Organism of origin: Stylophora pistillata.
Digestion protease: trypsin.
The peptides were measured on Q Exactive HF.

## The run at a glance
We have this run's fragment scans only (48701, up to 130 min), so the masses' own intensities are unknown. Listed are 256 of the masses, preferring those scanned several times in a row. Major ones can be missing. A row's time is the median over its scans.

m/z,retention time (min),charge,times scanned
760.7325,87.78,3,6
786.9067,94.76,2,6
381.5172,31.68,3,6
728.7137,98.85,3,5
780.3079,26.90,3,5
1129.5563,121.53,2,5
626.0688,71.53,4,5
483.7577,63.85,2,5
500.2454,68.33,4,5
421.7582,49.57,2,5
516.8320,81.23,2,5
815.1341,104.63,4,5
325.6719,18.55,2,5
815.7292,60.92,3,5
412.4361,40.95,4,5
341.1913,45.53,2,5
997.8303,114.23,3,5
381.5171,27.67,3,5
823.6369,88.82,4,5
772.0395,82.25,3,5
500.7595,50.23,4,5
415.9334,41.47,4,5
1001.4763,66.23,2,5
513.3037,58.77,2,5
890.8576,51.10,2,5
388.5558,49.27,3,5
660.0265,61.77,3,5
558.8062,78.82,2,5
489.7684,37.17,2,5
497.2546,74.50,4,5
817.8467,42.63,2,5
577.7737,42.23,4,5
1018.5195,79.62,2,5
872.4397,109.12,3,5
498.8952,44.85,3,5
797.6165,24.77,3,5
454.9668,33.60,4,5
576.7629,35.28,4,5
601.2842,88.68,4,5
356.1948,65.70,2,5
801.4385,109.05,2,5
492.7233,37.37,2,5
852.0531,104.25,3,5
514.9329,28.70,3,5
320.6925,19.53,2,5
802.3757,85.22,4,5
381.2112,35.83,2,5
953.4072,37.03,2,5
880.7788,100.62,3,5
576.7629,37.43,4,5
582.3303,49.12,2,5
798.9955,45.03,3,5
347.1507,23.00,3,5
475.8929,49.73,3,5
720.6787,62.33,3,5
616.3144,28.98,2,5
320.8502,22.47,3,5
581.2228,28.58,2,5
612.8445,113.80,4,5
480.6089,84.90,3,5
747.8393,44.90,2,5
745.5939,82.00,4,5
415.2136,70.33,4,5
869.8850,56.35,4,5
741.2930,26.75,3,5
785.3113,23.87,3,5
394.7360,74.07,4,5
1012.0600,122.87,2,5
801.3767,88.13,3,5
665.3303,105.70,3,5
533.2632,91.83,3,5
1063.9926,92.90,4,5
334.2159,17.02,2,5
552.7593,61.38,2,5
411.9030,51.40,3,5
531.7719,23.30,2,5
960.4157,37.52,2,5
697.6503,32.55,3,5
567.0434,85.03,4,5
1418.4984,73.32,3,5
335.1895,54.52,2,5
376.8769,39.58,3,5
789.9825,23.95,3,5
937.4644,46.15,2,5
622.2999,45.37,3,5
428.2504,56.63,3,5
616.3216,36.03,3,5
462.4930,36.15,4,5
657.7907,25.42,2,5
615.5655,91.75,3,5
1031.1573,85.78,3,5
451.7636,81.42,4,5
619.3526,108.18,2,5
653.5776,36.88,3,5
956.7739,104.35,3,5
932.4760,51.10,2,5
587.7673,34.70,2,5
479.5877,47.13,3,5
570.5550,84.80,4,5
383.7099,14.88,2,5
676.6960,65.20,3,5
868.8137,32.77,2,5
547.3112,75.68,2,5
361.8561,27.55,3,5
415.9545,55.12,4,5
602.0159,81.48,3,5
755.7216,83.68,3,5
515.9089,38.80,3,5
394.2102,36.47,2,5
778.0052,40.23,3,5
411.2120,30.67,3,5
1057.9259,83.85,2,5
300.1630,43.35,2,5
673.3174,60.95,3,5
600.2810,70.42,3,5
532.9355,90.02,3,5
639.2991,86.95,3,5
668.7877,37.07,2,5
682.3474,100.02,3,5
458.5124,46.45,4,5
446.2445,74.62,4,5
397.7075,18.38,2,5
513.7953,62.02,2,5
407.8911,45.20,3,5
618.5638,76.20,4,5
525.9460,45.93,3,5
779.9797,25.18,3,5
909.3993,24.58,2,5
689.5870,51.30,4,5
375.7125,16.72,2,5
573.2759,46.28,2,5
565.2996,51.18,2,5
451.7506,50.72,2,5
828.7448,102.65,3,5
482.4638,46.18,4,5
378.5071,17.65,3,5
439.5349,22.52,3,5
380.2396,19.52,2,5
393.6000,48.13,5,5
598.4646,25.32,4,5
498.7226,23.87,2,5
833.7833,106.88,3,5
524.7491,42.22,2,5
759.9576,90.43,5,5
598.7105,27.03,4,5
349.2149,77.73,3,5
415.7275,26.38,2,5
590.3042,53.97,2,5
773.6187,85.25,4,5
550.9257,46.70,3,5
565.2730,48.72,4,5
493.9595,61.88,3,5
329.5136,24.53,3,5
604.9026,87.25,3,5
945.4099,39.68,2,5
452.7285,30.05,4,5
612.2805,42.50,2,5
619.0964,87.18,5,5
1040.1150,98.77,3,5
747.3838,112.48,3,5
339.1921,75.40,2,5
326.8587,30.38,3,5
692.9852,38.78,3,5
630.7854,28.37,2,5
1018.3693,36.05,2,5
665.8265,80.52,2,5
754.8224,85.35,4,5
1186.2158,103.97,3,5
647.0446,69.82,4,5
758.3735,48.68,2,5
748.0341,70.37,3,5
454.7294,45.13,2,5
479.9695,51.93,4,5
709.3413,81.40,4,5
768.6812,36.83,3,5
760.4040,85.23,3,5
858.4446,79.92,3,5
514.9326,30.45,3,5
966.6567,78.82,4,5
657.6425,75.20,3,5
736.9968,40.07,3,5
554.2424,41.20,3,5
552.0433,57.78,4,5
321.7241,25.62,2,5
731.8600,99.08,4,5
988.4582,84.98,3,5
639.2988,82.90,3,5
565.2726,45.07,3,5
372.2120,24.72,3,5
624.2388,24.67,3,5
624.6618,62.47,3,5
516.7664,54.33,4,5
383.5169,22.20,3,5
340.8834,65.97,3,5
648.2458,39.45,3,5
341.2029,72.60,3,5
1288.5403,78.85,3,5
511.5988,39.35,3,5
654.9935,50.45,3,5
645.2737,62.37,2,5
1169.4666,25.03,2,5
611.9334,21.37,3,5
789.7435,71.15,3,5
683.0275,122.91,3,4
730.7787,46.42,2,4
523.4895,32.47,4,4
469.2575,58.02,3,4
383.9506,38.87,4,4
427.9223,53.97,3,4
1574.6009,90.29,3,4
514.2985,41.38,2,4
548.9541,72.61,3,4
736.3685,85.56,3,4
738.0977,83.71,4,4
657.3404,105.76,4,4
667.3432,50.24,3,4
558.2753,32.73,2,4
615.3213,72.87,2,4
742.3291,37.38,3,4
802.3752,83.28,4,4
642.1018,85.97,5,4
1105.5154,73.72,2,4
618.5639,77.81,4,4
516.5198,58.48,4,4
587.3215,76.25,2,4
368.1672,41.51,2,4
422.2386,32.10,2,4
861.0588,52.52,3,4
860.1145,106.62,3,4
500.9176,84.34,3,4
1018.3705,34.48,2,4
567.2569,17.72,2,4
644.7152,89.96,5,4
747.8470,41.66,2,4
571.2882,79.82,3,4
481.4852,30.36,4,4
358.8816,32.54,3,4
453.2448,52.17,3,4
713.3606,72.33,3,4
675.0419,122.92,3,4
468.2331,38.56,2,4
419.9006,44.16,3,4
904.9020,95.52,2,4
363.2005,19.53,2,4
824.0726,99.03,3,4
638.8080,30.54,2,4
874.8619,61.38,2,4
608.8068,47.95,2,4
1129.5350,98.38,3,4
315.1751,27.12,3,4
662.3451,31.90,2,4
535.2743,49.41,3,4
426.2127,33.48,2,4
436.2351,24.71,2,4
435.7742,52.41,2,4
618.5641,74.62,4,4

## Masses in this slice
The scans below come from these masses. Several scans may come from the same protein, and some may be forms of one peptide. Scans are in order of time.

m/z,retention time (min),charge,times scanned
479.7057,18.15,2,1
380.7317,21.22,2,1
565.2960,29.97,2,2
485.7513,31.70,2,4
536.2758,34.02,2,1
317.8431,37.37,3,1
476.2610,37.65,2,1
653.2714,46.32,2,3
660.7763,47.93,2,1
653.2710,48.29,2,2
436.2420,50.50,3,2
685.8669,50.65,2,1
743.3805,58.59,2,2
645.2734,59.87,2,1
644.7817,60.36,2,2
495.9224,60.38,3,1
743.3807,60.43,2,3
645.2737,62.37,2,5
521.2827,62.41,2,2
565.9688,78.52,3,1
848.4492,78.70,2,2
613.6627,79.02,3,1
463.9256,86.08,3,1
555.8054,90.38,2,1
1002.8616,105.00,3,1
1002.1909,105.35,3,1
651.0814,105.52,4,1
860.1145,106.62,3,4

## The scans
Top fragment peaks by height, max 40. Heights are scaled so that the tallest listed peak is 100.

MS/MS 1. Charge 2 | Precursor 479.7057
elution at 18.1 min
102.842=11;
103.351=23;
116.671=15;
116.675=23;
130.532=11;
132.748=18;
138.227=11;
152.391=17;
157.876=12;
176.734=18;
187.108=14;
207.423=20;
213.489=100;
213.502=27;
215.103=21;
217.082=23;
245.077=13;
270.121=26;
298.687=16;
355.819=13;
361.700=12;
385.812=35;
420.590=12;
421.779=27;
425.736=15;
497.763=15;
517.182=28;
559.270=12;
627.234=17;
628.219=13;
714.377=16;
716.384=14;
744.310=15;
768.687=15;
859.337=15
Possible sequences: {"VDVQSC(+57.02)HN": 0.98}
Fragment ions: 270.121 is y2+, 517.182 is y4+, 744.310 is y6+, 859.337 is y7+, 215.103 is b2+, 627.234 is y5-H2O+, 628.219 is y5-NH3+, 187.108 is a2+

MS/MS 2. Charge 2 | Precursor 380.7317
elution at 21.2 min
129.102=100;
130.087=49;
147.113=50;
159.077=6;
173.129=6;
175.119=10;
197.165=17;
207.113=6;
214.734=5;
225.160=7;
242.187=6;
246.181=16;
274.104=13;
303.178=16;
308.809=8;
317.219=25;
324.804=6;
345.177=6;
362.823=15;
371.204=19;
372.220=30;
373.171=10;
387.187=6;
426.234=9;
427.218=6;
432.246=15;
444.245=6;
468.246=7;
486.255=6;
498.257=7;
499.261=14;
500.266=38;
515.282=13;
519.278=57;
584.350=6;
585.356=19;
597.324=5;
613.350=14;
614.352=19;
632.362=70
Possible sequences: {"KLSN(+0.98)AVK": 0.99}
Fragment ions: 147.113 is y1+, 246.181 is y2+, 317.219 is y3+, 432.246 is y4+, 519.278 is y5+, 632.362 is y6+, 242.187 is b2+, 444.245 is b4+, 515.282 is b5+, 614.352 is b6+, 129.102 is y1-H2O+, 130.087 is y1-NH3+, 225.160 is b2-NH3+, 426.234 is b4-H2O+, 427.218 is b4-NH3+, 498.257 is b5-NH3+, 597.324 is b6-NH3+, 372.220 is prec-NH3++, 274.104 is internal SN(+0.98)A, 373.171 is internal SN(+0.98)AV, 387.187 is internal LSN(+0.98)A

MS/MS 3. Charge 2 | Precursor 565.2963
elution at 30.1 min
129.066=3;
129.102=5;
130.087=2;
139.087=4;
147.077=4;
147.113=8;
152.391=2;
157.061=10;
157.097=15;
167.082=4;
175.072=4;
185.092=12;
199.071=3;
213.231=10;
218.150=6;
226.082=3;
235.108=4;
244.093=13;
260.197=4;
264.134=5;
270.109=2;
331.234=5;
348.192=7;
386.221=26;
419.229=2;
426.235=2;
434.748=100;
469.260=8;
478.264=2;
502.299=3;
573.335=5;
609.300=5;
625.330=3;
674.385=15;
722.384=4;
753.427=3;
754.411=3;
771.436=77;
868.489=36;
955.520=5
Possible sequences: {"SSSPPTANQLK": 0.99}
Fragment ions: 147.113 is y1+, 260.197 is y2+, 502.299 is y4+, 573.335 is y5+, 674.385 is y6+, 771.436 is y7+, 386.221 is y7++, 868.489 is y8+, 434.748 is y8++, 955.520 is y9+, 478.264 is y9++, 175.072 is b2+, 129.102 is y1-H2O+, 130.087 is y1-NH3+, 753.427 is y7-H2O+, 754.411 is y7-NH3+, 426.235 is y8-NH3++, 469.260 is y9-H2O++, 157.061 is b2-H2O+, 244.093 is b3-H2O+, 147.077 is a2+, 157.097 is internal SP-CO, 167.082 is internal SP-H2O, 185.092 is internal SP, 609.300 is internal PPTANQ, 625.330 is internal PTANQL

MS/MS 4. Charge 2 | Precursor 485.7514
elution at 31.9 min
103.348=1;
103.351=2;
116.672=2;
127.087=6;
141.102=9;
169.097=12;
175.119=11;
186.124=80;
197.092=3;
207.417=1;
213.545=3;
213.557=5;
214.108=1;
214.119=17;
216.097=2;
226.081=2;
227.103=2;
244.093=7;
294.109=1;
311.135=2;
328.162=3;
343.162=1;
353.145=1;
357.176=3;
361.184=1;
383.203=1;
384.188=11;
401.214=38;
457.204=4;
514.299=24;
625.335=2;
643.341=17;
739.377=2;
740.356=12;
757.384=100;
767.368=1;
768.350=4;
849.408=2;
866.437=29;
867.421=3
Possible sequences: {"NVNEIPER": 0.99}
Fragment ions: 175.119 is y1+, 401.214 is y3+, 514.299 is y4+, 643.341 is y5+, 757.384 is y6+, 214.119 is b2+, 328.162 is b3+, 457.204 is b4+, 383.203 is y3-H2O+, 384.188 is y3-NH3+, 625.335 is y5-H2O+, 739.377 is y6-H2O+, 740.356 is y6-NH3+, 197.092 is b2-NH3+, 311.135 is b3-NH3+, 186.124 is a2+, 216.097 is internal NE-CO, 226.081 is internal NE-H2O, 227.103 is internal PE, 244.093 is internal NE, 343.162 is internal VNE, 357.176 is internal NEI

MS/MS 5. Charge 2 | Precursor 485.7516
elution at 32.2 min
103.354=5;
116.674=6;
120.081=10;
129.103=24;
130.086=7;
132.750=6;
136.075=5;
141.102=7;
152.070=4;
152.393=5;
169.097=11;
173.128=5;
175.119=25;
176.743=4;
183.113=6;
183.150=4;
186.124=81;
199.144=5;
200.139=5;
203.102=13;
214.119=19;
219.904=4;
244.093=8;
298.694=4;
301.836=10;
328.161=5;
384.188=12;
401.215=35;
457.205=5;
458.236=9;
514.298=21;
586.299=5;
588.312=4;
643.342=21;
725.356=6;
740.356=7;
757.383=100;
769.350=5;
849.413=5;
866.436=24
Same precursor as scan 4 and at about the same time. Shared peaks include scan 4's b2+, b3+, b4+, y1+, y3+, y4+, y5+ and y6+.
Possible sequences: {"NVNEIPER": 0.99}
Fragment ions: 175.119 is y1+, 401.215 is y3+, 514.298 is y4+, 643.342 is y5+, 757.383 is y6+, 214.119 is b2+, 328.161 is b3+, 457.205 is b4+, 384.188 is y3-NH3+, 740.356 is y6-NH3+, 186.124 is a2+, 244.093 is internal NE

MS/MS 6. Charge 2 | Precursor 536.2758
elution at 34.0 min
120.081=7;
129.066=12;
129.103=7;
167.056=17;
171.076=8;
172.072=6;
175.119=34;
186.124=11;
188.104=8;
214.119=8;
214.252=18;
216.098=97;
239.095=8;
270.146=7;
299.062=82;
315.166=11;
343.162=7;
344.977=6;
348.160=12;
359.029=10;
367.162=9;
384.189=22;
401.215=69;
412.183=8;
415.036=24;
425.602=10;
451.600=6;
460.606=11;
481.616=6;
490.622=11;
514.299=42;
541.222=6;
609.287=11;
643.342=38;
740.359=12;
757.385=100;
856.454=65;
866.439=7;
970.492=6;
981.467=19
Against scan 5, this peptide measures about 101.05 Da heavier. Recurring here: scan 5's y1+, y3+, y4+, y5+ and y6+. Moved by the same mass: scan 5's b2+ to 315.166 (b3+ here).
Possible sequences: {"TNVNEIPER": 0.99}
Fragment ions: 175.119 is y1+, 401.215 is y3+, 514.299 is y4+, 643.342 is y5+, 757.385 is y6+, 856.454 is y7+, 970.492 is y8+, 216.098 is b2+, 315.166 is b3+, 384.189 is y3-NH3+, 740.359 is y6-NH3+, 412.183 is b4-NH3+, 541.222 is b5-NH3+, 188.104 is a2+, 186.124 is internal NV-CO, 214.119 is internal NV, 343.162 is internal VNE

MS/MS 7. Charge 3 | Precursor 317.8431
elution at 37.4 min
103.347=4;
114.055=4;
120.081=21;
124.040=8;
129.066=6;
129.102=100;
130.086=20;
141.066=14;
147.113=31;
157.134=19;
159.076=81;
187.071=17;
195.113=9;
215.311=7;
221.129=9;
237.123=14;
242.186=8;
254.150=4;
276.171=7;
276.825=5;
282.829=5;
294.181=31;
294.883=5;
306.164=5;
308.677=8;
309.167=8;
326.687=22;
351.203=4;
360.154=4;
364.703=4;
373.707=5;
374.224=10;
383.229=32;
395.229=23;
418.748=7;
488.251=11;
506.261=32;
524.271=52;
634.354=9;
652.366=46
Possible sequences: {"DALKETFK": 0.99}
Fragment ions: 147.113 is y1+, 294.181 is y2+, 395.229 is y3+, 524.271 is y4+, 652.366 is y5+, 326.687 is y5++, 383.229 is y6++, 418.748 is y7++, 187.071 is b2+, 129.102 is y1-H2O+, 130.086 is y1-NH3+, 276.171 is y2-H2O+, 506.261 is y4-H2O+, 634.354 is y5-H2O+, 374.224 is y6-H2O++, 159.076 is a2+, 242.186 is internal LK, 120.081 is immonium F

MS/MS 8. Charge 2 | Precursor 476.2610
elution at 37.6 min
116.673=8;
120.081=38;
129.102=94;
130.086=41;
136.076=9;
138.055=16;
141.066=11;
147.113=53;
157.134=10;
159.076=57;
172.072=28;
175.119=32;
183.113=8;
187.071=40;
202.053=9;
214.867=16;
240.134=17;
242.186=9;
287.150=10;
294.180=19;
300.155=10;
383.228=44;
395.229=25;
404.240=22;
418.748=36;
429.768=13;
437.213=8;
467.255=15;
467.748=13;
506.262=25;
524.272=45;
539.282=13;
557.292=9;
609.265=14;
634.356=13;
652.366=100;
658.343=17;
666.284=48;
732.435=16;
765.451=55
Same neutral mass as scan 7, at another charge and at about the same time. Recurring here: scan 7's b2+, y1+, y2+, y3+, y4+, y5+, y6++ and y7++.
Possible sequences: {"DALKETFK": 0.99}
Fragment ions: 147.113 is y1+, 294.180 is y2+, 395.229 is y3+, 524.272 is y4+, 652.366 is y5+, 765.451 is y6+, 383.228 is y6++, 418.748 is y7++, 187.071 is b2+, 300.155 is b3+, 557.292 is b5+, 658.343 is b6+, 129.102 is y1-H2O+, 130.086 is y1-NH3+, 506.262 is y4-H2O+, 634.356 is y5-H2O+, 539.282 is b5-H2O+, 159.076 is a2+, 467.255 is prec-H2O++, 467.748 is prec-NH3++, 242.186 is internal LK, 120.081 is immonium F

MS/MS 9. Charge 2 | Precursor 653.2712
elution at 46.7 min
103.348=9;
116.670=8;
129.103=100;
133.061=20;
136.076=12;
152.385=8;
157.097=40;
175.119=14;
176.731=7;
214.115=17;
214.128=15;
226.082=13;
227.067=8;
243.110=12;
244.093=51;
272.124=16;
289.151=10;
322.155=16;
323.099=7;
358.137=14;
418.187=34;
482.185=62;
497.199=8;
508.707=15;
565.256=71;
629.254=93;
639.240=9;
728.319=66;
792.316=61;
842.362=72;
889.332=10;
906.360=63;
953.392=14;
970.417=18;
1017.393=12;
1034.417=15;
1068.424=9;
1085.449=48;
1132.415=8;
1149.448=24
Possible sequences: {"GVN(+0.98)QNYFC(+57.02)M(+15.99)R": 0.99}
Fragment ions: 175.119 is y1+, 322.155 is y2+, 482.185 is y3+, 629.254 is y4+, 792.316 is y5+, 906.360 is y6+, 1034.417 is y7+, 1149.448 is y8+, 157.097 is b2+, 272.124 is b3+, 418.187 is y3-CH4SO+, 565.256 is y4-CH4SO+, 728.319 is y5-CH4SO+, 842.362 is y6-CH4SO+, 889.332 is y6-NH3+, 970.417 is y7-CH4SO+, 1017.393 is y7-NH3+, 1085.449 is y8-CH4SO+, 1132.415 is y8-NH3+, 497.199 is b5-NH3+, 129.103 is a2+, 243.110 is internal QN, 244.093 is internal N(+0.98)Q, 358.137 is internal N(+0.98)QN, 136.076 is immonium Y

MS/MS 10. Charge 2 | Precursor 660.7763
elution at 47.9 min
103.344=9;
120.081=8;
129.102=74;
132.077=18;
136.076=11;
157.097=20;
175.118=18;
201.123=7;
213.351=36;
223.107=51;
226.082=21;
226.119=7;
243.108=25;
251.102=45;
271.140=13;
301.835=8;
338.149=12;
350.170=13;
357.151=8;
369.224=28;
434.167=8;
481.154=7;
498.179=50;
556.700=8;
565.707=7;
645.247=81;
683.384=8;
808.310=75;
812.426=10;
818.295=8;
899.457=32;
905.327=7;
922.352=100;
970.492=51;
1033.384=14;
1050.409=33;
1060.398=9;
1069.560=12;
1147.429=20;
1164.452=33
Against scan 9, this peptide measures about 15.01 Da heavier. Shared peaks include that scan's b2+ and y1+. Shifted by that mass: that scan's y8+ to 1164.452.
Possible sequences: {"GVNQNYFC(+57.02)M(+31.99)R": 0.90}
Fragment ions: 175.118 is y1+, 338.149 is y2+, 498.179 is y3+, 645.247 is y4+, 808.310 is y5+, 922.352 is y6+, 1050.409 is y7+, 1164.452 is y8+, 157.097 is b2+, 271.140 is b3+, 481.154 is y3-NH3+, 905.327 is y6-NH3+, 1033.384 is y7-NH3+, 1147.429 is y8-NH3+, 129.102 is a2+, 243.108 is internal NQ, 357.151 is internal NQN, 120.081 is immonium F, 136.076 is immonium Y

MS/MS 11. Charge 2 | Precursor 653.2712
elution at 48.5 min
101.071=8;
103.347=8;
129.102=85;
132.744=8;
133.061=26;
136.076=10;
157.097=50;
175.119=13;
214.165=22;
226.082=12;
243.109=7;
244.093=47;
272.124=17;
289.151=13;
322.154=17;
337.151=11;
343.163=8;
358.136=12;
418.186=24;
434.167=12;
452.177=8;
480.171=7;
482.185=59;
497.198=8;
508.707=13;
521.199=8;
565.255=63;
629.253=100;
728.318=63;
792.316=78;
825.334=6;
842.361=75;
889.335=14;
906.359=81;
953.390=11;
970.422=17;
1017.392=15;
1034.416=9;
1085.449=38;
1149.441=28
Same precursor as scan 9, but 2 min later. The peaks in common include scan 9's y1+, y2+, y3+, y4+, y5+, y6+, y7+ and y8+.
Possible sequences: {"GVN(+0.98)QNYFC(+57.02)M(+15.99)R": 0.99}
Fragment ions: 175.119 is y1+, 322.154 is y2+, 482.185 is y3+, 629.253 is y4+, 792.316 is y5+, 906.359 is y6+, 1034.416 is y7+, 1149.441 is y8+, 157.097 is b2+, 272.124 is b3+, 418.186 is y3-CH4SO+, 565.255 is y4-CH4SO+, 728.318 is y5-CH4SO+, 842.361 is y6-CH4SO+, 889.335 is y6-NH3+, 970.422 is y7-CH4SO+, 1017.392 is y7-NH3+, 1085.449 is y8-CH4SO+, 497.198 is b5-NH3+, 129.102 is a2+, 243.109 is internal QN, 244.093 is internal N(+0.98)Q, 343.163 is internal VN(+0.98)Q, 358.136 is internal N(+0.98)QN, 521.199 is internal N(+0.98)QNY, 101.071 is immonium Q, 136.076 is immonium Y

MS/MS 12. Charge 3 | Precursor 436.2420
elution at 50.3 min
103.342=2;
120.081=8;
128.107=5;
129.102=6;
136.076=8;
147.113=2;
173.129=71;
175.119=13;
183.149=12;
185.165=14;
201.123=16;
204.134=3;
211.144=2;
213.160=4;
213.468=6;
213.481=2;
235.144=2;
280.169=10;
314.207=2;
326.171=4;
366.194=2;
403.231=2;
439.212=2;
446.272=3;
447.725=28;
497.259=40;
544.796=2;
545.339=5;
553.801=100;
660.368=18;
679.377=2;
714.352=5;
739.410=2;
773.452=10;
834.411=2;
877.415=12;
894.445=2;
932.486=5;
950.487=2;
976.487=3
Possible sequences: {"SIIVYGDRVER": 0.99}
Fragment ions: 175.119 is y1+, 403.231 is y3+, 280.169 is y4++, 366.194 is y6++, 894.445 is y7+, 447.725 is y7++, 497.259 is y8++, 553.801 is y9++, 201.123 is b2+, 314.207 is b3+, 714.352 is y6-NH3+, 877.415 is y7-NH3+, 439.212 is y7-NH3++, 976.487 is y8-NH3+, 544.796 is y9-H2O++, 173.129 is a2+, 185.165 is internal IV-CO, 213.160 is internal IV, 136.076 is immonium Y

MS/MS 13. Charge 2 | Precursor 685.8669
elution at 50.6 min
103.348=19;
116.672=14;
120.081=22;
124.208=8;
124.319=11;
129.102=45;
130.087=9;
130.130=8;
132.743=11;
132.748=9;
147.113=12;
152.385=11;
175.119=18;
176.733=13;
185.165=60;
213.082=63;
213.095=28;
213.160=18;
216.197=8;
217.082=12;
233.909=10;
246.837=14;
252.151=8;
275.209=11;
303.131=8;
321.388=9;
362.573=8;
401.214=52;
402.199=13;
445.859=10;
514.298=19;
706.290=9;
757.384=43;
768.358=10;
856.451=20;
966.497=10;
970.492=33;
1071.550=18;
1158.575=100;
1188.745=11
Against scan 6, this peptide measures about 299.18 Da heavier. The peaks in common include scan 6's y1+, y3+, y4+, y6+, y7+ and y8+.
Possible sequences: {"VISTNVNEIPER": 0.99}
Fragment ions: 175.119 is y1+, 401.214 is y3+, 514.298 is y4+, 757.384 is y6+, 856.451 is y7+, 970.492 is y8+, 1071.550 is y9+, 1158.575 is y10+, 213.160 is b2+, 185.165 is a2+, 303.131 is internal STN, 402.199 is internal STNV

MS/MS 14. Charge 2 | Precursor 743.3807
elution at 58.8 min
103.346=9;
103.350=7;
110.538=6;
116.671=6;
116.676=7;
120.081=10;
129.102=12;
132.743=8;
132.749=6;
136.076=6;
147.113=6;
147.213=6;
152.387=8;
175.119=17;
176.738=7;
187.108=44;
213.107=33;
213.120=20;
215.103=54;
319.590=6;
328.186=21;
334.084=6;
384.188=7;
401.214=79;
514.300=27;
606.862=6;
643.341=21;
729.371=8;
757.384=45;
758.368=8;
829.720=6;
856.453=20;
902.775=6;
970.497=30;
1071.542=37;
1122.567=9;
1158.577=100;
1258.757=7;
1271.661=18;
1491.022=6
Compared with scan 13, this peptide measures about 115.03 Da heavier. Shared peaks include that scan's y1+, y3+, y4+, y6+, y7+, y8+, y9+ and y10+. Shifted by that mass: that scan's b2+ to 328.186 (b3+ here).
Possible sequences: {"DVISTNVNEIPER": 0.99}
Fragment ions: 175.119 is y1+, 401.214 is y3+, 514.300 is y4+, 643.341 is y5+, 757.384 is y6+, 856.453 is y7+, 970.497 is y8+, 1071.542 is y9+, 1158.577 is y10+, 1271.661 is y11+, 215.103 is b2+, 328.186 is b3+, 729.371 is b7+, 384.188 is y3-NH3+, 187.108 is a2+

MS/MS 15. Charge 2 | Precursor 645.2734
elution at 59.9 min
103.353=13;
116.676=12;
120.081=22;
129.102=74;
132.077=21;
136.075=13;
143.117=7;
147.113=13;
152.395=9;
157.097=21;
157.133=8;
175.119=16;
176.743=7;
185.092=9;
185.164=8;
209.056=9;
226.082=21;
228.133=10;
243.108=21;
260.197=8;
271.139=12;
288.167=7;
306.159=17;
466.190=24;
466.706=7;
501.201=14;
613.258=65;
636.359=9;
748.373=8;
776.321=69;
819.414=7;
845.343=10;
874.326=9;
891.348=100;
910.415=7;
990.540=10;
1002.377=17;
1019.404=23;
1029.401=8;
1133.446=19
Against scan 9, the neutral mass is about 16.00 Da lighter. The peaks in common include scan 9's b2+ and y1+. Moved by the same mass: scan 9's y2+ to 306.159, y3+ to 466.190, y4+ to 613.258, y5+ to 776.321, y8+ to 1133.446.
Possible sequences: {"GVNQN(+0.98)YFC(+57.02)MR": 0.99}
Fragment ions: 175.119 is y1+, 306.159 is y2+, 466.190 is y3+, 613.258 is y4+, 776.321 is y5+, 891.348 is y6+, 1019.404 is y7+, 1133.446 is y8+, 157.097 is b2+, 271.139 is b3+, 874.326 is y6-NH3+, 1002.377 is y7-NH3+, 129.102 is a2+, 243.108 is internal NQ, 120.081 is immonium F, 136.075 is immonium Y

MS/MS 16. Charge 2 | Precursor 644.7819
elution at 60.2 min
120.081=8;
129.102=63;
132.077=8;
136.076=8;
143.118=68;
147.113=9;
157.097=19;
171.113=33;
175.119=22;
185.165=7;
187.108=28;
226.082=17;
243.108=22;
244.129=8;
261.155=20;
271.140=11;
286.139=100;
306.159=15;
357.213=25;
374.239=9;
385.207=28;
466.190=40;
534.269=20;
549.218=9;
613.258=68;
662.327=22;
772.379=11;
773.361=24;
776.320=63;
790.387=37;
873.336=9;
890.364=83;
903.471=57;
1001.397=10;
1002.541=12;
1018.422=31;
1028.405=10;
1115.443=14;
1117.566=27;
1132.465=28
Against scan 15, the neutral mass is about 0.98 Da lighter. The peaks in common include that scan's b2+, b3+, y1+, y2+, y3+, y4+ and y5+. Moved by the same mass: scan 15's y6+ to 890.364, y7+ to 1018.422, y8+ to 1132.465.
Possible sequences: {"GVNQNYFC(+57.02)MR": 0.99}
Fragment ions: 175.119 is y1+, 306.159 is y2+, 466.190 is y3+, 613.258 is y4+, 776.320 is y5+, 890.364 is y6+, 1018.422 is y7+, 1132.465 is y8+, 157.097 is b2+, 271.140 is b3+, 873.336 is y6-NH3+, 1001.397 is y7-NH3+, 1115.443 is y8-NH3+, 129.102 is a2+, 243.108 is internal NQ, 120.081 is immonium F, 136.076 is immonium Y

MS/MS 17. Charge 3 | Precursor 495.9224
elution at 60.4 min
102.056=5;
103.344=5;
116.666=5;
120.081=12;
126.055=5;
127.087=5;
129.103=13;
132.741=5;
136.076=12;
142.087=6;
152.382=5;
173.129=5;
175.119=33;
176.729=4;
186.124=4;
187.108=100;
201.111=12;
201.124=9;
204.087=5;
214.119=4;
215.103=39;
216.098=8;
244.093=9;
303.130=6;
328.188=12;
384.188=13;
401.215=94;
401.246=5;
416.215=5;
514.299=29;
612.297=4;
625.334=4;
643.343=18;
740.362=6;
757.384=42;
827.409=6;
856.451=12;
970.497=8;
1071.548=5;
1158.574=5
The same neutral mass as scan 14, in a different charge state, but 2 min later. Recurring here: scan 14's y3+, y4+, y5+, y6+, y7+, y8+, y9+ and y10+.
Possible sequences: {"DVISTNVNEIPER": 0.99}
Fragment ions: 175.119 is y1+, 401.215 is y3+, 201.111 is y3++, 514.299 is y4+, 643.343 is y5+, 757.384 is y6+, 856.451 is y7+, 970.497 is y8+, 1071.548 is y9+, 1158.574 is y10+, 215.103 is b2+, 328.188 is b3+, 384.188 is y3-NH3+, 625.334 is y5-H2O+, 740.362 is y6-NH3+, 612.297 is b6-H2O+, 187.108 is a2+, 173.129 is internal IS-CO, 186.124 is internal NV-CO, 201.124 is internal IS, 214.119 is internal NV, 216.098 is internal TN, 244.093 is internal NE, 303.130 is internal STN, 416.215 is internal ISTN, 102.056 is immonium E

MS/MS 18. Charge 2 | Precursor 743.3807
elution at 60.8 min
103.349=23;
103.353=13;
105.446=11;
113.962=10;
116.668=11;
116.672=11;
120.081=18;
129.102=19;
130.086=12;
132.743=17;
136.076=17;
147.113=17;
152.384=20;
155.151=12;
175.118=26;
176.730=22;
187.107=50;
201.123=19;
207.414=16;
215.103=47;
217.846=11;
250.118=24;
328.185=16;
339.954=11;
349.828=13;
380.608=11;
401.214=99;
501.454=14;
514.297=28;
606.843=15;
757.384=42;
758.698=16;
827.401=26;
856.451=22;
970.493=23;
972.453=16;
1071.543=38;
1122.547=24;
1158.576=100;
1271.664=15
Same precursor as scan 14, but 2 min later. Recurring here: that scan's y3+, y4+, y6+, y7+, y8+, y9+, y10+ and y11+.
Possible sequences: {"DVISTNVNEIPER": 0.99}
Fragment ions: 175.118 is y1+, 401.214 is y3+, 514.297 is y4+, 757.384 is y6+, 856.451 is y7+, 970.493 is y8+, 1071.543 is y9+, 1158.576 is y10+, 1271.664 is y11+, 215.103 is b2+, 328.185 is b3+, 972.453 is b9+, 187.107 is a2+, 201.123 is internal IS

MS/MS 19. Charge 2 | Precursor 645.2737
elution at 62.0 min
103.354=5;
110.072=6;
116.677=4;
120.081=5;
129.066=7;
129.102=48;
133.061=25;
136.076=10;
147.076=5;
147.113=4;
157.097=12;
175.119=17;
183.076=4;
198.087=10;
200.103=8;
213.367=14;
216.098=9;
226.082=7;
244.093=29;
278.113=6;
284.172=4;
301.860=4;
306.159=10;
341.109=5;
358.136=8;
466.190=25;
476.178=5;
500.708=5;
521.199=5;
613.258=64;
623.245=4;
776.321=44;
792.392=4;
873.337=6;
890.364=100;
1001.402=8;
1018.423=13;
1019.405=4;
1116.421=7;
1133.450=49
Same precursor as scan 15, but 2 min later. A modification may sit on another residue here, which would move the fragments between the two sites. Shared peaks include scan 15's b2+, y1+, y2+, y3+, y4+, y5+ and y8+.
Possible sequences: {"GVN(+0.98)QNYFC(+57.02)MR": 0.98}
Fragment ions: 175.119 is y1+, 306.159 is y2+, 466.190 is y3+, 613.258 is y4+, 776.321 is y5+, 890.364 is y6+, 1018.423 is y7+, 1133.450 is y8+, 157.097 is b2+, 873.337 is y6-NH3+, 1001.402 is y7-NH3+, 1116.421 is y8-NH3+, 129.102 is a2+, 216.098 is internal N(+0.98)Q-CO, 244.093 is internal N(+0.98)Q, 278.113 is internal NY, 358.136 is internal N(+0.98)QN, 521.199 is internal N(+0.98)QNY, 120.081 is immonium F, 136.076 is immonium Y

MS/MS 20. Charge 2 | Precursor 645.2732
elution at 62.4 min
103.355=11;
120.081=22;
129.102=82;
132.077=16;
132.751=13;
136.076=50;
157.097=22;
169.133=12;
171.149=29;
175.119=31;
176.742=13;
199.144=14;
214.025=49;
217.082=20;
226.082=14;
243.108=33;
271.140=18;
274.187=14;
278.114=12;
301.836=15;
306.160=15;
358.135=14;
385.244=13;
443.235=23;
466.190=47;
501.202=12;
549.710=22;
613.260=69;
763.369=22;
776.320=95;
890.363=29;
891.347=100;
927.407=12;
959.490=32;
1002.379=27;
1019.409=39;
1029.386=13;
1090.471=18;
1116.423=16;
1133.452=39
Same precursor as scan 15, but 2 min later. Shared peaks include that scan's y1+, y2+, y3+, y4+, y5+, y6+, y7+ and y8+.
Possible sequences: {"GVNQN(+0.98)YFC(+57.02)MR": 0.95}
Fragment ions: 175.119 is y1+, 306.160 is y2+, 466.190 is y3+, 613.260 is y4+, 776.320 is y5+, 891.347 is y6+, 1019.409 is y7+, 1133.452 is y8+, 157.097 is b2+, 271.140 is b3+, 1002.379 is y7-NH3+, 1116.423 is y8-NH3+, 129.102 is a2+, 243.108 is internal NQ, 358.135 is internal NQN(+0.98), 120.081 is immonium F, 136.076 is immonium Y

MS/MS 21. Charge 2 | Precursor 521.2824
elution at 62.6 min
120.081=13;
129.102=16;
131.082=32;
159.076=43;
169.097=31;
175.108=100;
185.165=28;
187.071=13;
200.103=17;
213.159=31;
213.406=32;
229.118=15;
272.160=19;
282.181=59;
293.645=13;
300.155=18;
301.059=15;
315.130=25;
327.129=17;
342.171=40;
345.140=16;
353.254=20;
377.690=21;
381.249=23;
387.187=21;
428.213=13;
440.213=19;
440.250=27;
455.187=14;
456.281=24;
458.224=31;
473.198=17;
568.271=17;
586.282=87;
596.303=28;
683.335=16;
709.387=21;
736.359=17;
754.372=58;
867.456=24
Possible sequences: {"SAIDAQPALVG": 0.99}
Fragment ions: 175.108 is y2+, 456.281 is y5+, 159.076 is b2+, 272.160 is b3+, 387.187 is b4+, 458.224 is b5+, 586.282 is b6+, 683.335 is b7+, 754.372 is b8+, 867.456 is b9+, 440.213 is b5-H2O+, 568.271 is b6-H2O+, 736.359 is b8-H2O+, 131.082 is a2+, 169.097 is internal PA, 185.165 is internal LV-CO, 187.071 is internal DA, 200.103 is internal AQ, 213.159 is internal LV, 229.118 is internal ID, 282.181 is internal PAL, 300.155 is internal AID, 315.130 is internal DAQ, 381.249 is internal PALV, 428.213 is internal IDAQ

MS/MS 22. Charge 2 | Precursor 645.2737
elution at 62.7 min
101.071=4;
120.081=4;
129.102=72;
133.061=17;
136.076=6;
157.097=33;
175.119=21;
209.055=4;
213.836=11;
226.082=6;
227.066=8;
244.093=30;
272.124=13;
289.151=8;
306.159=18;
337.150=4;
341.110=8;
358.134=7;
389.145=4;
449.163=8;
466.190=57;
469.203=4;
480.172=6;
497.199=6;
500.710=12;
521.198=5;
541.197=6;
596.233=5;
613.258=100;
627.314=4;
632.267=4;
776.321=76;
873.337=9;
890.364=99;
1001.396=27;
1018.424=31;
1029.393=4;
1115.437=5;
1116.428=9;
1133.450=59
Same precursor as scan 19. Recurring here: that scan's y1+, y2+, y3+, y4+, y5+, y6+, y7+ and y8+.
Possible sequences: {"GVN(+0.98)QNYFC(+57.02)MR": 0.99}
Fragment ions: 175.119 is y1+, 306.159 is y2+, 466.190 is y3+, 613.258 is y4+, 776.321 is y5+, 890.364 is y6+, 1018.424 is y7+, 1133.450 is y8+, 157.097 is b2+, 272.124 is b3+, 1115.437 is b9+, 449.163 is y3-NH3+, 596.233 is y4-NH3+, 873.337 is y6-NH3+, 1001.396 is y7-NH3+, 1116.428 is y8-NH3+, 497.199 is b5-NH3+, 129.102 is a2+, 244.093 is internal N(+0.98)Q, 358.134 is internal N(+0.98)QN, 521.198 is internal N(+0.98)QNY, 101.071 is immonium Q, 120.081 is immonium F, 136.076 is immonium Y

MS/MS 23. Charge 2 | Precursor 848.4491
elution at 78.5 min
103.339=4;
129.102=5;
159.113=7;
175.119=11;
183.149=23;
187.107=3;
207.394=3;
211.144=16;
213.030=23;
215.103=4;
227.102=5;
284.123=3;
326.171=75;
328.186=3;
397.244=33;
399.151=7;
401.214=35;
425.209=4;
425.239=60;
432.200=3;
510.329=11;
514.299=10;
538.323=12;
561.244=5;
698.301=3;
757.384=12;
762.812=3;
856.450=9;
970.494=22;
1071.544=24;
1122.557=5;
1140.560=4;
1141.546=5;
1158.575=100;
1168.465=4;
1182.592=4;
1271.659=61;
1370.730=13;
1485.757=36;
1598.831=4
Compared with scan 14, the neutral mass is about 210.14 Da heavier. The peaks in common include scan 14's y3+, y4+, y6+, y7+, y8+, y9+, y10+ and y11+. Shifted by that mass: scan 14's b2+ to 425.239 (b4+ here), b3+ to 538.323 (b5+ here).
Possible sequences: {"PLDVISTNVNEIPER": 0.99}
Fragment ions: 175.119 is y1+, 401.214 is y3+, 514.299 is y4+, 757.384 is y6+, 856.450 is y7+, 970.494 is y8+, 1071.544 is y9+, 1158.575 is y10+, 1271.659 is y11+, 1370.730 is y12+, 1485.757 is y13+, 1598.831 is y14+, 211.144 is b2+, 326.171 is b3+, 425.239 is b4+, 538.323 is b5+, 1182.592 is b11+, 1140.560 is y10-H2O+, 1141.546 is y10-NH3+, 183.149 is a2+, 397.244 is a4+, 510.329 is a5+, 187.107 is internal DV-CO, 215.103 is internal DV, 227.102 is internal PE, 328.186 is internal LDV

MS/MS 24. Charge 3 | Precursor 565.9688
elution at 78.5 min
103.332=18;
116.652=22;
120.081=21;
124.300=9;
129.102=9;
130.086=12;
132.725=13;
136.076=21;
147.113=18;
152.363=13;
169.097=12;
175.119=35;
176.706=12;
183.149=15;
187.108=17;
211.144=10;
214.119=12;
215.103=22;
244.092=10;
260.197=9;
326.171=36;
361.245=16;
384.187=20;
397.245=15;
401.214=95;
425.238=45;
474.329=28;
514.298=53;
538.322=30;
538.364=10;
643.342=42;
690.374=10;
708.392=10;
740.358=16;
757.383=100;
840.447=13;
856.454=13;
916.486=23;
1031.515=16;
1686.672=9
Same neutral mass as scan 23, in a different charge state and at about the same time. The peaks in common include that scan's b3+, b4+, b5+, y1+, y3+, y4+, y6+ and y7+.
Possible sequences: {"PLDVISTNVNEIPER": 0.99}
Fragment ions: 175.119 is y1+, 401.214 is y3+, 514.298 is y4+, 643.342 is y5+, 757.383 is y6+, 856.454 is y7+, 211.144 is b2+, 326.171 is b3+, 425.238 is b4+, 538.322 is b5+, 840.447 is b8+, 384.187 is y3-NH3+, 740.358 is y6-NH3+, 708.392 is b7-H2O+, 183.149 is a2+, 397.245 is a4+, 187.108 is internal DV-CO, 214.119 is internal NV, 215.103 is internal DV, 244.092 is internal NE

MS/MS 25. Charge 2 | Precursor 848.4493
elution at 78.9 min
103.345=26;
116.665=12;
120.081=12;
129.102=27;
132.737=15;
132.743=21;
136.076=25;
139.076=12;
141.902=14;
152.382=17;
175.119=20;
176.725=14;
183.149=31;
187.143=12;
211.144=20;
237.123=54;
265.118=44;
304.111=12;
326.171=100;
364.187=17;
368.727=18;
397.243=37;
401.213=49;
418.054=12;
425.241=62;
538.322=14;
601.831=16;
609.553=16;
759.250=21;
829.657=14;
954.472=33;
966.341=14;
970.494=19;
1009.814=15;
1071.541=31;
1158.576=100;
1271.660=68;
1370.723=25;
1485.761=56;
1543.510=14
Same precursor as scan 23 and at about the same time. The peaks in common include that scan's y1+, y3+, y8+, y9+, y10+, y11+, y12+ and y13+.
Possible sequences: {"PLDVISTNVNEIPER": 0.99}
Fragment ions: 175.119 is y1+, 401.213 is y3+, 970.494 is y8+, 1071.541 is y9+, 1158.576 is y10+, 1271.660 is y11+, 1370.723 is y12+, 1485.761 is y13+, 211.144 is b2+, 326.171 is b3+, 425.241 is b4+, 538.322 is b5+, 183.149 is a2+, 397.243 is a4+

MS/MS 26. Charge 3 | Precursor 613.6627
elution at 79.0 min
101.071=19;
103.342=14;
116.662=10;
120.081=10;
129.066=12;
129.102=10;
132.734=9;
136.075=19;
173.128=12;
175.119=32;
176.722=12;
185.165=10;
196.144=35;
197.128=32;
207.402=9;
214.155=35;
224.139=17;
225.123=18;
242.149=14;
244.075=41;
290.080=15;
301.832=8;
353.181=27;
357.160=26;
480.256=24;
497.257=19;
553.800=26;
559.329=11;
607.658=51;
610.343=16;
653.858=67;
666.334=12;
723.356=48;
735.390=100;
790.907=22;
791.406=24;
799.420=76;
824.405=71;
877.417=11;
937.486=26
Compared with scan 12, this peptide measures about 532.26 Da heavier. Shared peaks include that scan's y1+, y8++ and y9++.
Possible sequences: {"QIQYSIIVYGDRVER": 0.99}
Fragment ions: 175.119 is y1+, 559.329 is y4+, 497.257 is y8++, 553.800 is y9++, 610.343 is y10++, 653.858 is y11++, 735.390 is y12++, 799.420 is y13++, 242.149 is b2+, 877.417 is y7-NH3+, 790.907 is y13-NH3++, 224.139 is b2-H2O+, 225.123 is b2-NH3+, 353.181 is b3-NH3+, 101.071 is a1+, 214.155 is a2+, 607.658 is prec-H2O+++, 136.075 is immonium Y, 791.406 is y13-NH3++ isotope

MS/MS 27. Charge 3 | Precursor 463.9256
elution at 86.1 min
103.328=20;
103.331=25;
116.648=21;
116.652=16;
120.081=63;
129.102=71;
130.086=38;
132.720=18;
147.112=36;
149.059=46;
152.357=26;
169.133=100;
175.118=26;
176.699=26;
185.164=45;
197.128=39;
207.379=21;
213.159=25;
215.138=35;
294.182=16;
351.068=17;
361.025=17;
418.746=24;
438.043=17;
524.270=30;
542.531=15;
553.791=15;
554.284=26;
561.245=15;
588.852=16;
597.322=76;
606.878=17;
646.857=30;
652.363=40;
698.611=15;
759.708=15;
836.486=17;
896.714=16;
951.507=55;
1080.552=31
Relative to scan 7, the neutral mass is about 438.25 Da heavier. The peaks in common include that scan's y1+, y2+, y4+, y5+ and y7++.
Possible sequences: {"PVLEDALKETFK": 0.99}
Fragment ions: 147.112 is y1+, 294.182 is y2+, 524.270 is y4+, 652.363 is y5+, 836.486 is y7+, 418.746 is y7++, 951.507 is y8+, 1080.552 is y9+, 597.322 is y10++, 646.857 is y11++, 197.128 is b2+, 554.284 is b5+, 129.102 is y1-H2O+, 130.086 is y1-NH3+, 169.133 is a2+, 185.164 is internal VL-CO, 213.159 is internal VL, 120.081 is immonium F

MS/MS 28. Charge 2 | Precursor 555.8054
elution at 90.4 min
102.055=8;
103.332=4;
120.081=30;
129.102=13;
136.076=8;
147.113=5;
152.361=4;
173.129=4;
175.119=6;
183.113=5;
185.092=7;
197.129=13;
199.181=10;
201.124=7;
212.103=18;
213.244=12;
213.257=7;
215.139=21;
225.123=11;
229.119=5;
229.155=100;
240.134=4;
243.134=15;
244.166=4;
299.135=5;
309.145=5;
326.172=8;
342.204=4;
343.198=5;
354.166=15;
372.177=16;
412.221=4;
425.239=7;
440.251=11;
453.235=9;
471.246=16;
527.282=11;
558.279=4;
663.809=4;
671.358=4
Possible sequences: {"ELEVISPNPL": 0.99}
Fragment ions: 229.155 is y2+, 343.198 is y3+, 440.251 is y4+, 527.282 is y5+, 243.134 is b2+, 372.177 is b3+, 471.246 is b4+, 671.358 is b6+, 326.172 is y3-NH3+, 225.123 is b2-H2O+, 354.166 is b3-H2O+, 453.235 is b4-H2O+, 102.055 is a1+, 215.139 is a2+, 173.129 is internal IS-CO, 183.113 is internal IS-H2O, 185.092 is internal SP, 201.124 is internal IS, 212.103 is internal PN, 229.119 is internal EV, 299.135 is internal SPN, 342.204 is internal LEV, 412.221 is internal ISPN

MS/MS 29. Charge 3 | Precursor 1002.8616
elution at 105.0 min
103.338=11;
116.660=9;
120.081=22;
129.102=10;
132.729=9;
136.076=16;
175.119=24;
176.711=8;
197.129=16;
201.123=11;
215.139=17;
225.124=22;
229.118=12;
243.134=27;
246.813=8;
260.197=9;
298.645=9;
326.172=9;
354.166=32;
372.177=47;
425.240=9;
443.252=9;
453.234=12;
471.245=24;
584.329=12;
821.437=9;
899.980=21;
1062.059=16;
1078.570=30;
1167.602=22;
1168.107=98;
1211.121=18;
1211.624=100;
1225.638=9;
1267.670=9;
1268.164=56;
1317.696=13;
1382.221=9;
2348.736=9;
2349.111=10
Possible sequences: {"ELEVISPNPLDVISTNVNEIPERVGDR picked at isotope +2": 0.40, "ELEVISPN(+0.98)PLDVISTNVNEIPERVGDR picked at isotope +1": 0.35, "ELEVISPNPLDVISTNVN(+0.98)EIPERVGDR picked at isotope +1": 0.10, "ELEVISPNPLDVISTN(+0.98)VNEIPERVGDR picked at isotope +1": 0.10}
Fragment ions for the first candidate: 175.119 is y1+, 1062.059 is y19++, 1167.602 is y21++, 1211.121 is y22++, 1267.670 is y23++, 243.134 is b2+, 372.177 is b3+, 471.245 is b4+, 584.329 is b5+, 225.124 is b2-H2O+, 354.166 is b3-H2O+, 453.234 is b4-H2O+, 215.139 is a2+, 443.252 is a4+, 326.172 is internal PLD, 425.240 is internal PLDV, 1168.107 is y21++ isotope, 1211.624 is y22++ isotope, 1268.164 is y23++ isotope

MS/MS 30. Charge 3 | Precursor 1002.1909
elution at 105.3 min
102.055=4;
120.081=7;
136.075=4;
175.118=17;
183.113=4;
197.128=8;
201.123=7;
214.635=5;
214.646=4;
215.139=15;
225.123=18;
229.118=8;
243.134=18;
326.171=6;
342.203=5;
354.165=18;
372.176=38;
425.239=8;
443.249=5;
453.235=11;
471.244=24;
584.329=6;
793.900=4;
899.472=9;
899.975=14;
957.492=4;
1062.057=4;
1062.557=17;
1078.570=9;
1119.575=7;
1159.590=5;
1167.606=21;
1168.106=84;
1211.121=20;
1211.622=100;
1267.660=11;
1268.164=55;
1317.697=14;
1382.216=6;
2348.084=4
Compared with scan 28, this peptide measures about 1893.95 Da heavier. The peaks in common include that scan's b2+, b3+ and b4+.
Possible sequences: {"ELEVISPNPLDVISTNVNEIPERVGDR": 0.90}
Fragment ions: 175.118 is y1+, 899.472 is y16++, 1062.057 is y19++, 1167.606 is y21++, 1211.121 is y22++, 1267.660 is y23++, 243.134 is b2+, 372.176 is b3+, 471.244 is b4+, 584.329 is b5+, 225.123 is b2-H2O+, 354.165 is b3-H2O+, 453.235 is b4-H2O+, 102.055 is a1+, 215.139 is a2+, 443.249 is a4+, 326.171 is internal PLD, 342.203 is internal LEV, 425.239 is internal PLDV, 899.975 is y16++ isotope

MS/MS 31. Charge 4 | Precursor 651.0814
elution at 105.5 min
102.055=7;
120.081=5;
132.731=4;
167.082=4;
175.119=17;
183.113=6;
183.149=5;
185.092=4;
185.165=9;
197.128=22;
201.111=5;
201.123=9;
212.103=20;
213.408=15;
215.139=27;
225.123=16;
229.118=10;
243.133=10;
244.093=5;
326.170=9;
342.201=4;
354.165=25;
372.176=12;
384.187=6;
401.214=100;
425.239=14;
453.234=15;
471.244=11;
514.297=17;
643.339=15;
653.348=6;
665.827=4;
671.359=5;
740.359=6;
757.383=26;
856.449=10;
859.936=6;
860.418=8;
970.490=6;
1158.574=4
Compared with scan 30, the neutral mass is about 403.25 Da lighter. Shared peaks include that scan's b2+, b3+, b4+ and y1+. Shifted by that mass, divided by the ion's charge: that scan's y19++ to 860.418 (y15++ here).
Possible sequences: {"ELEVISPNPLDVISTNVNEIPER with an aluminium ion in place of three protons (+23.958 Da) (unlocalised)": 0.90}
Fragment ions: 175.119 is y1+, 401.214 is y3+, 201.111 is y3++, 514.297 is y4+, 643.339 is y5+, 757.383 is y6+, 856.449 is y7+, 970.490 is y8+, 1158.574 is y10+, 860.418 is y15++, 243.133 is b2+, 372.176 is b3+, 471.244 is b4+, 671.359 is b6+, 384.187 is y3-NH3+, 740.359 is y6-NH3+, 225.123 is b2-H2O+, 354.165 is b3-H2O+, 453.234 is b4-H2O+, 653.348 is b6-H2O+, 102.055 is a1+, 215.139 is a2+, 167.082 is internal SP-H2O, 183.113 is internal IS-H2O, 185.092 is internal SP, 201.123 is internal IS, 212.103 is internal PN, 229.118 is internal EV, 244.093 is internal NE, 342.201 is internal LEV

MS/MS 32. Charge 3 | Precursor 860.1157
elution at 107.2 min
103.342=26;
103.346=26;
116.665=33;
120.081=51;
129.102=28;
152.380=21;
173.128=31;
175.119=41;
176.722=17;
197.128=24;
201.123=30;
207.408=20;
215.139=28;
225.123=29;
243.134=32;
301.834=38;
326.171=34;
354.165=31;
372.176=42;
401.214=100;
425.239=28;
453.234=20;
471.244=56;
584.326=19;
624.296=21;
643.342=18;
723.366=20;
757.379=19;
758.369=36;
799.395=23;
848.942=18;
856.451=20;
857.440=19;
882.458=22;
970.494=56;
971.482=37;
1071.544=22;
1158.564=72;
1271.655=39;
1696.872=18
Possible sequences: unassigned

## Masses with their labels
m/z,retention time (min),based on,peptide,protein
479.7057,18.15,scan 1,VDVQSC(+57.02)HN,HMCN1
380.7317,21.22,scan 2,KLSN(+0.98)AVK,HMCN1
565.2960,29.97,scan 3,SSSPPTANQLK,HMCN1
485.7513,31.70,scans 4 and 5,NVNEIPER,HMCN1
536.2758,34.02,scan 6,TNVNEIPER,HMCN1
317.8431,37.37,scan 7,DALKETFK,HMCN1
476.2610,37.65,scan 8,DALKETFK,HMCN1
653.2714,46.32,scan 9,GVN(+0.98)QNYFC(+57.02)M(+15.99)R,HMCN1
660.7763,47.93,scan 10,GVNQNYFC(+57.02)M(+31.99)R,HMCN1
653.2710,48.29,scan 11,GVN(+0.98)QNYFC(+57.02)M(+15.99)R,HMCN1
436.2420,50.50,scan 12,SIIVYGDRVER,HMCN1
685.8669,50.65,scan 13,VISTNVNEIPER,HMCN1
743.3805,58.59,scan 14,DVISTNVNEIPER,HMCN1
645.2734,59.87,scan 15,GVNQN(+0.98)YFC(+57.02)MR,HMCN1
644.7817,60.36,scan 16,GVNQNYFC(+57.02)MR,HMCN1
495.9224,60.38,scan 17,DVISTNVNEIPER,HMCN1
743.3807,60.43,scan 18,DVISTNVNEIPER,HMCN1
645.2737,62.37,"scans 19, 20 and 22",GVN(+0.98)QNYFC(+57.02)MR,HMCN1
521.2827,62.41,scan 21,SAIDAQPALVG,HMCN1
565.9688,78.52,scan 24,PLDVISTNVNEIPER,HMCN1
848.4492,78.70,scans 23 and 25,PLDVISTNVNEIPER,HMCN1
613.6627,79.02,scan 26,QIQYSIIVYGDRVER,HMCN1
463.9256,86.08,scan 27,PVLEDALKETFK,HMCN1
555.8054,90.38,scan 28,ELEVISPNPL,HMCN1
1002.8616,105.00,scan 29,ELEVISPNPLDVISTNVNEIPERVGDR picked at isotope +2 (uncertain),HMCN1
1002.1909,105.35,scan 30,ELEVISPNPLDVISTNVNEIPERVGDR,HMCN1
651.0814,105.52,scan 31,"ELEVISPNPLDVISTNVNEIPER plus an aluminium ion in place of three protons (+23.958 Da), site not determined",HMCN1
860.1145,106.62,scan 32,unknown,-

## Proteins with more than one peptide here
- Scans 1, 2, 3, 4, 5, 6, 7, 8, 9, 10, 11, 12, 13, 14, 15, 16, 17, 18, 19, 20, 21, 22, 23, 24, 25, 26, 27, 28, 29, 30 and 31: 17 peptides of Hemicentin-1 (HMCN1, A0A2B4SKM3). These scans cover residues 155-172, 493-507, 513-534, 536-547, 576-582 and 604-630 of its 1532 residues.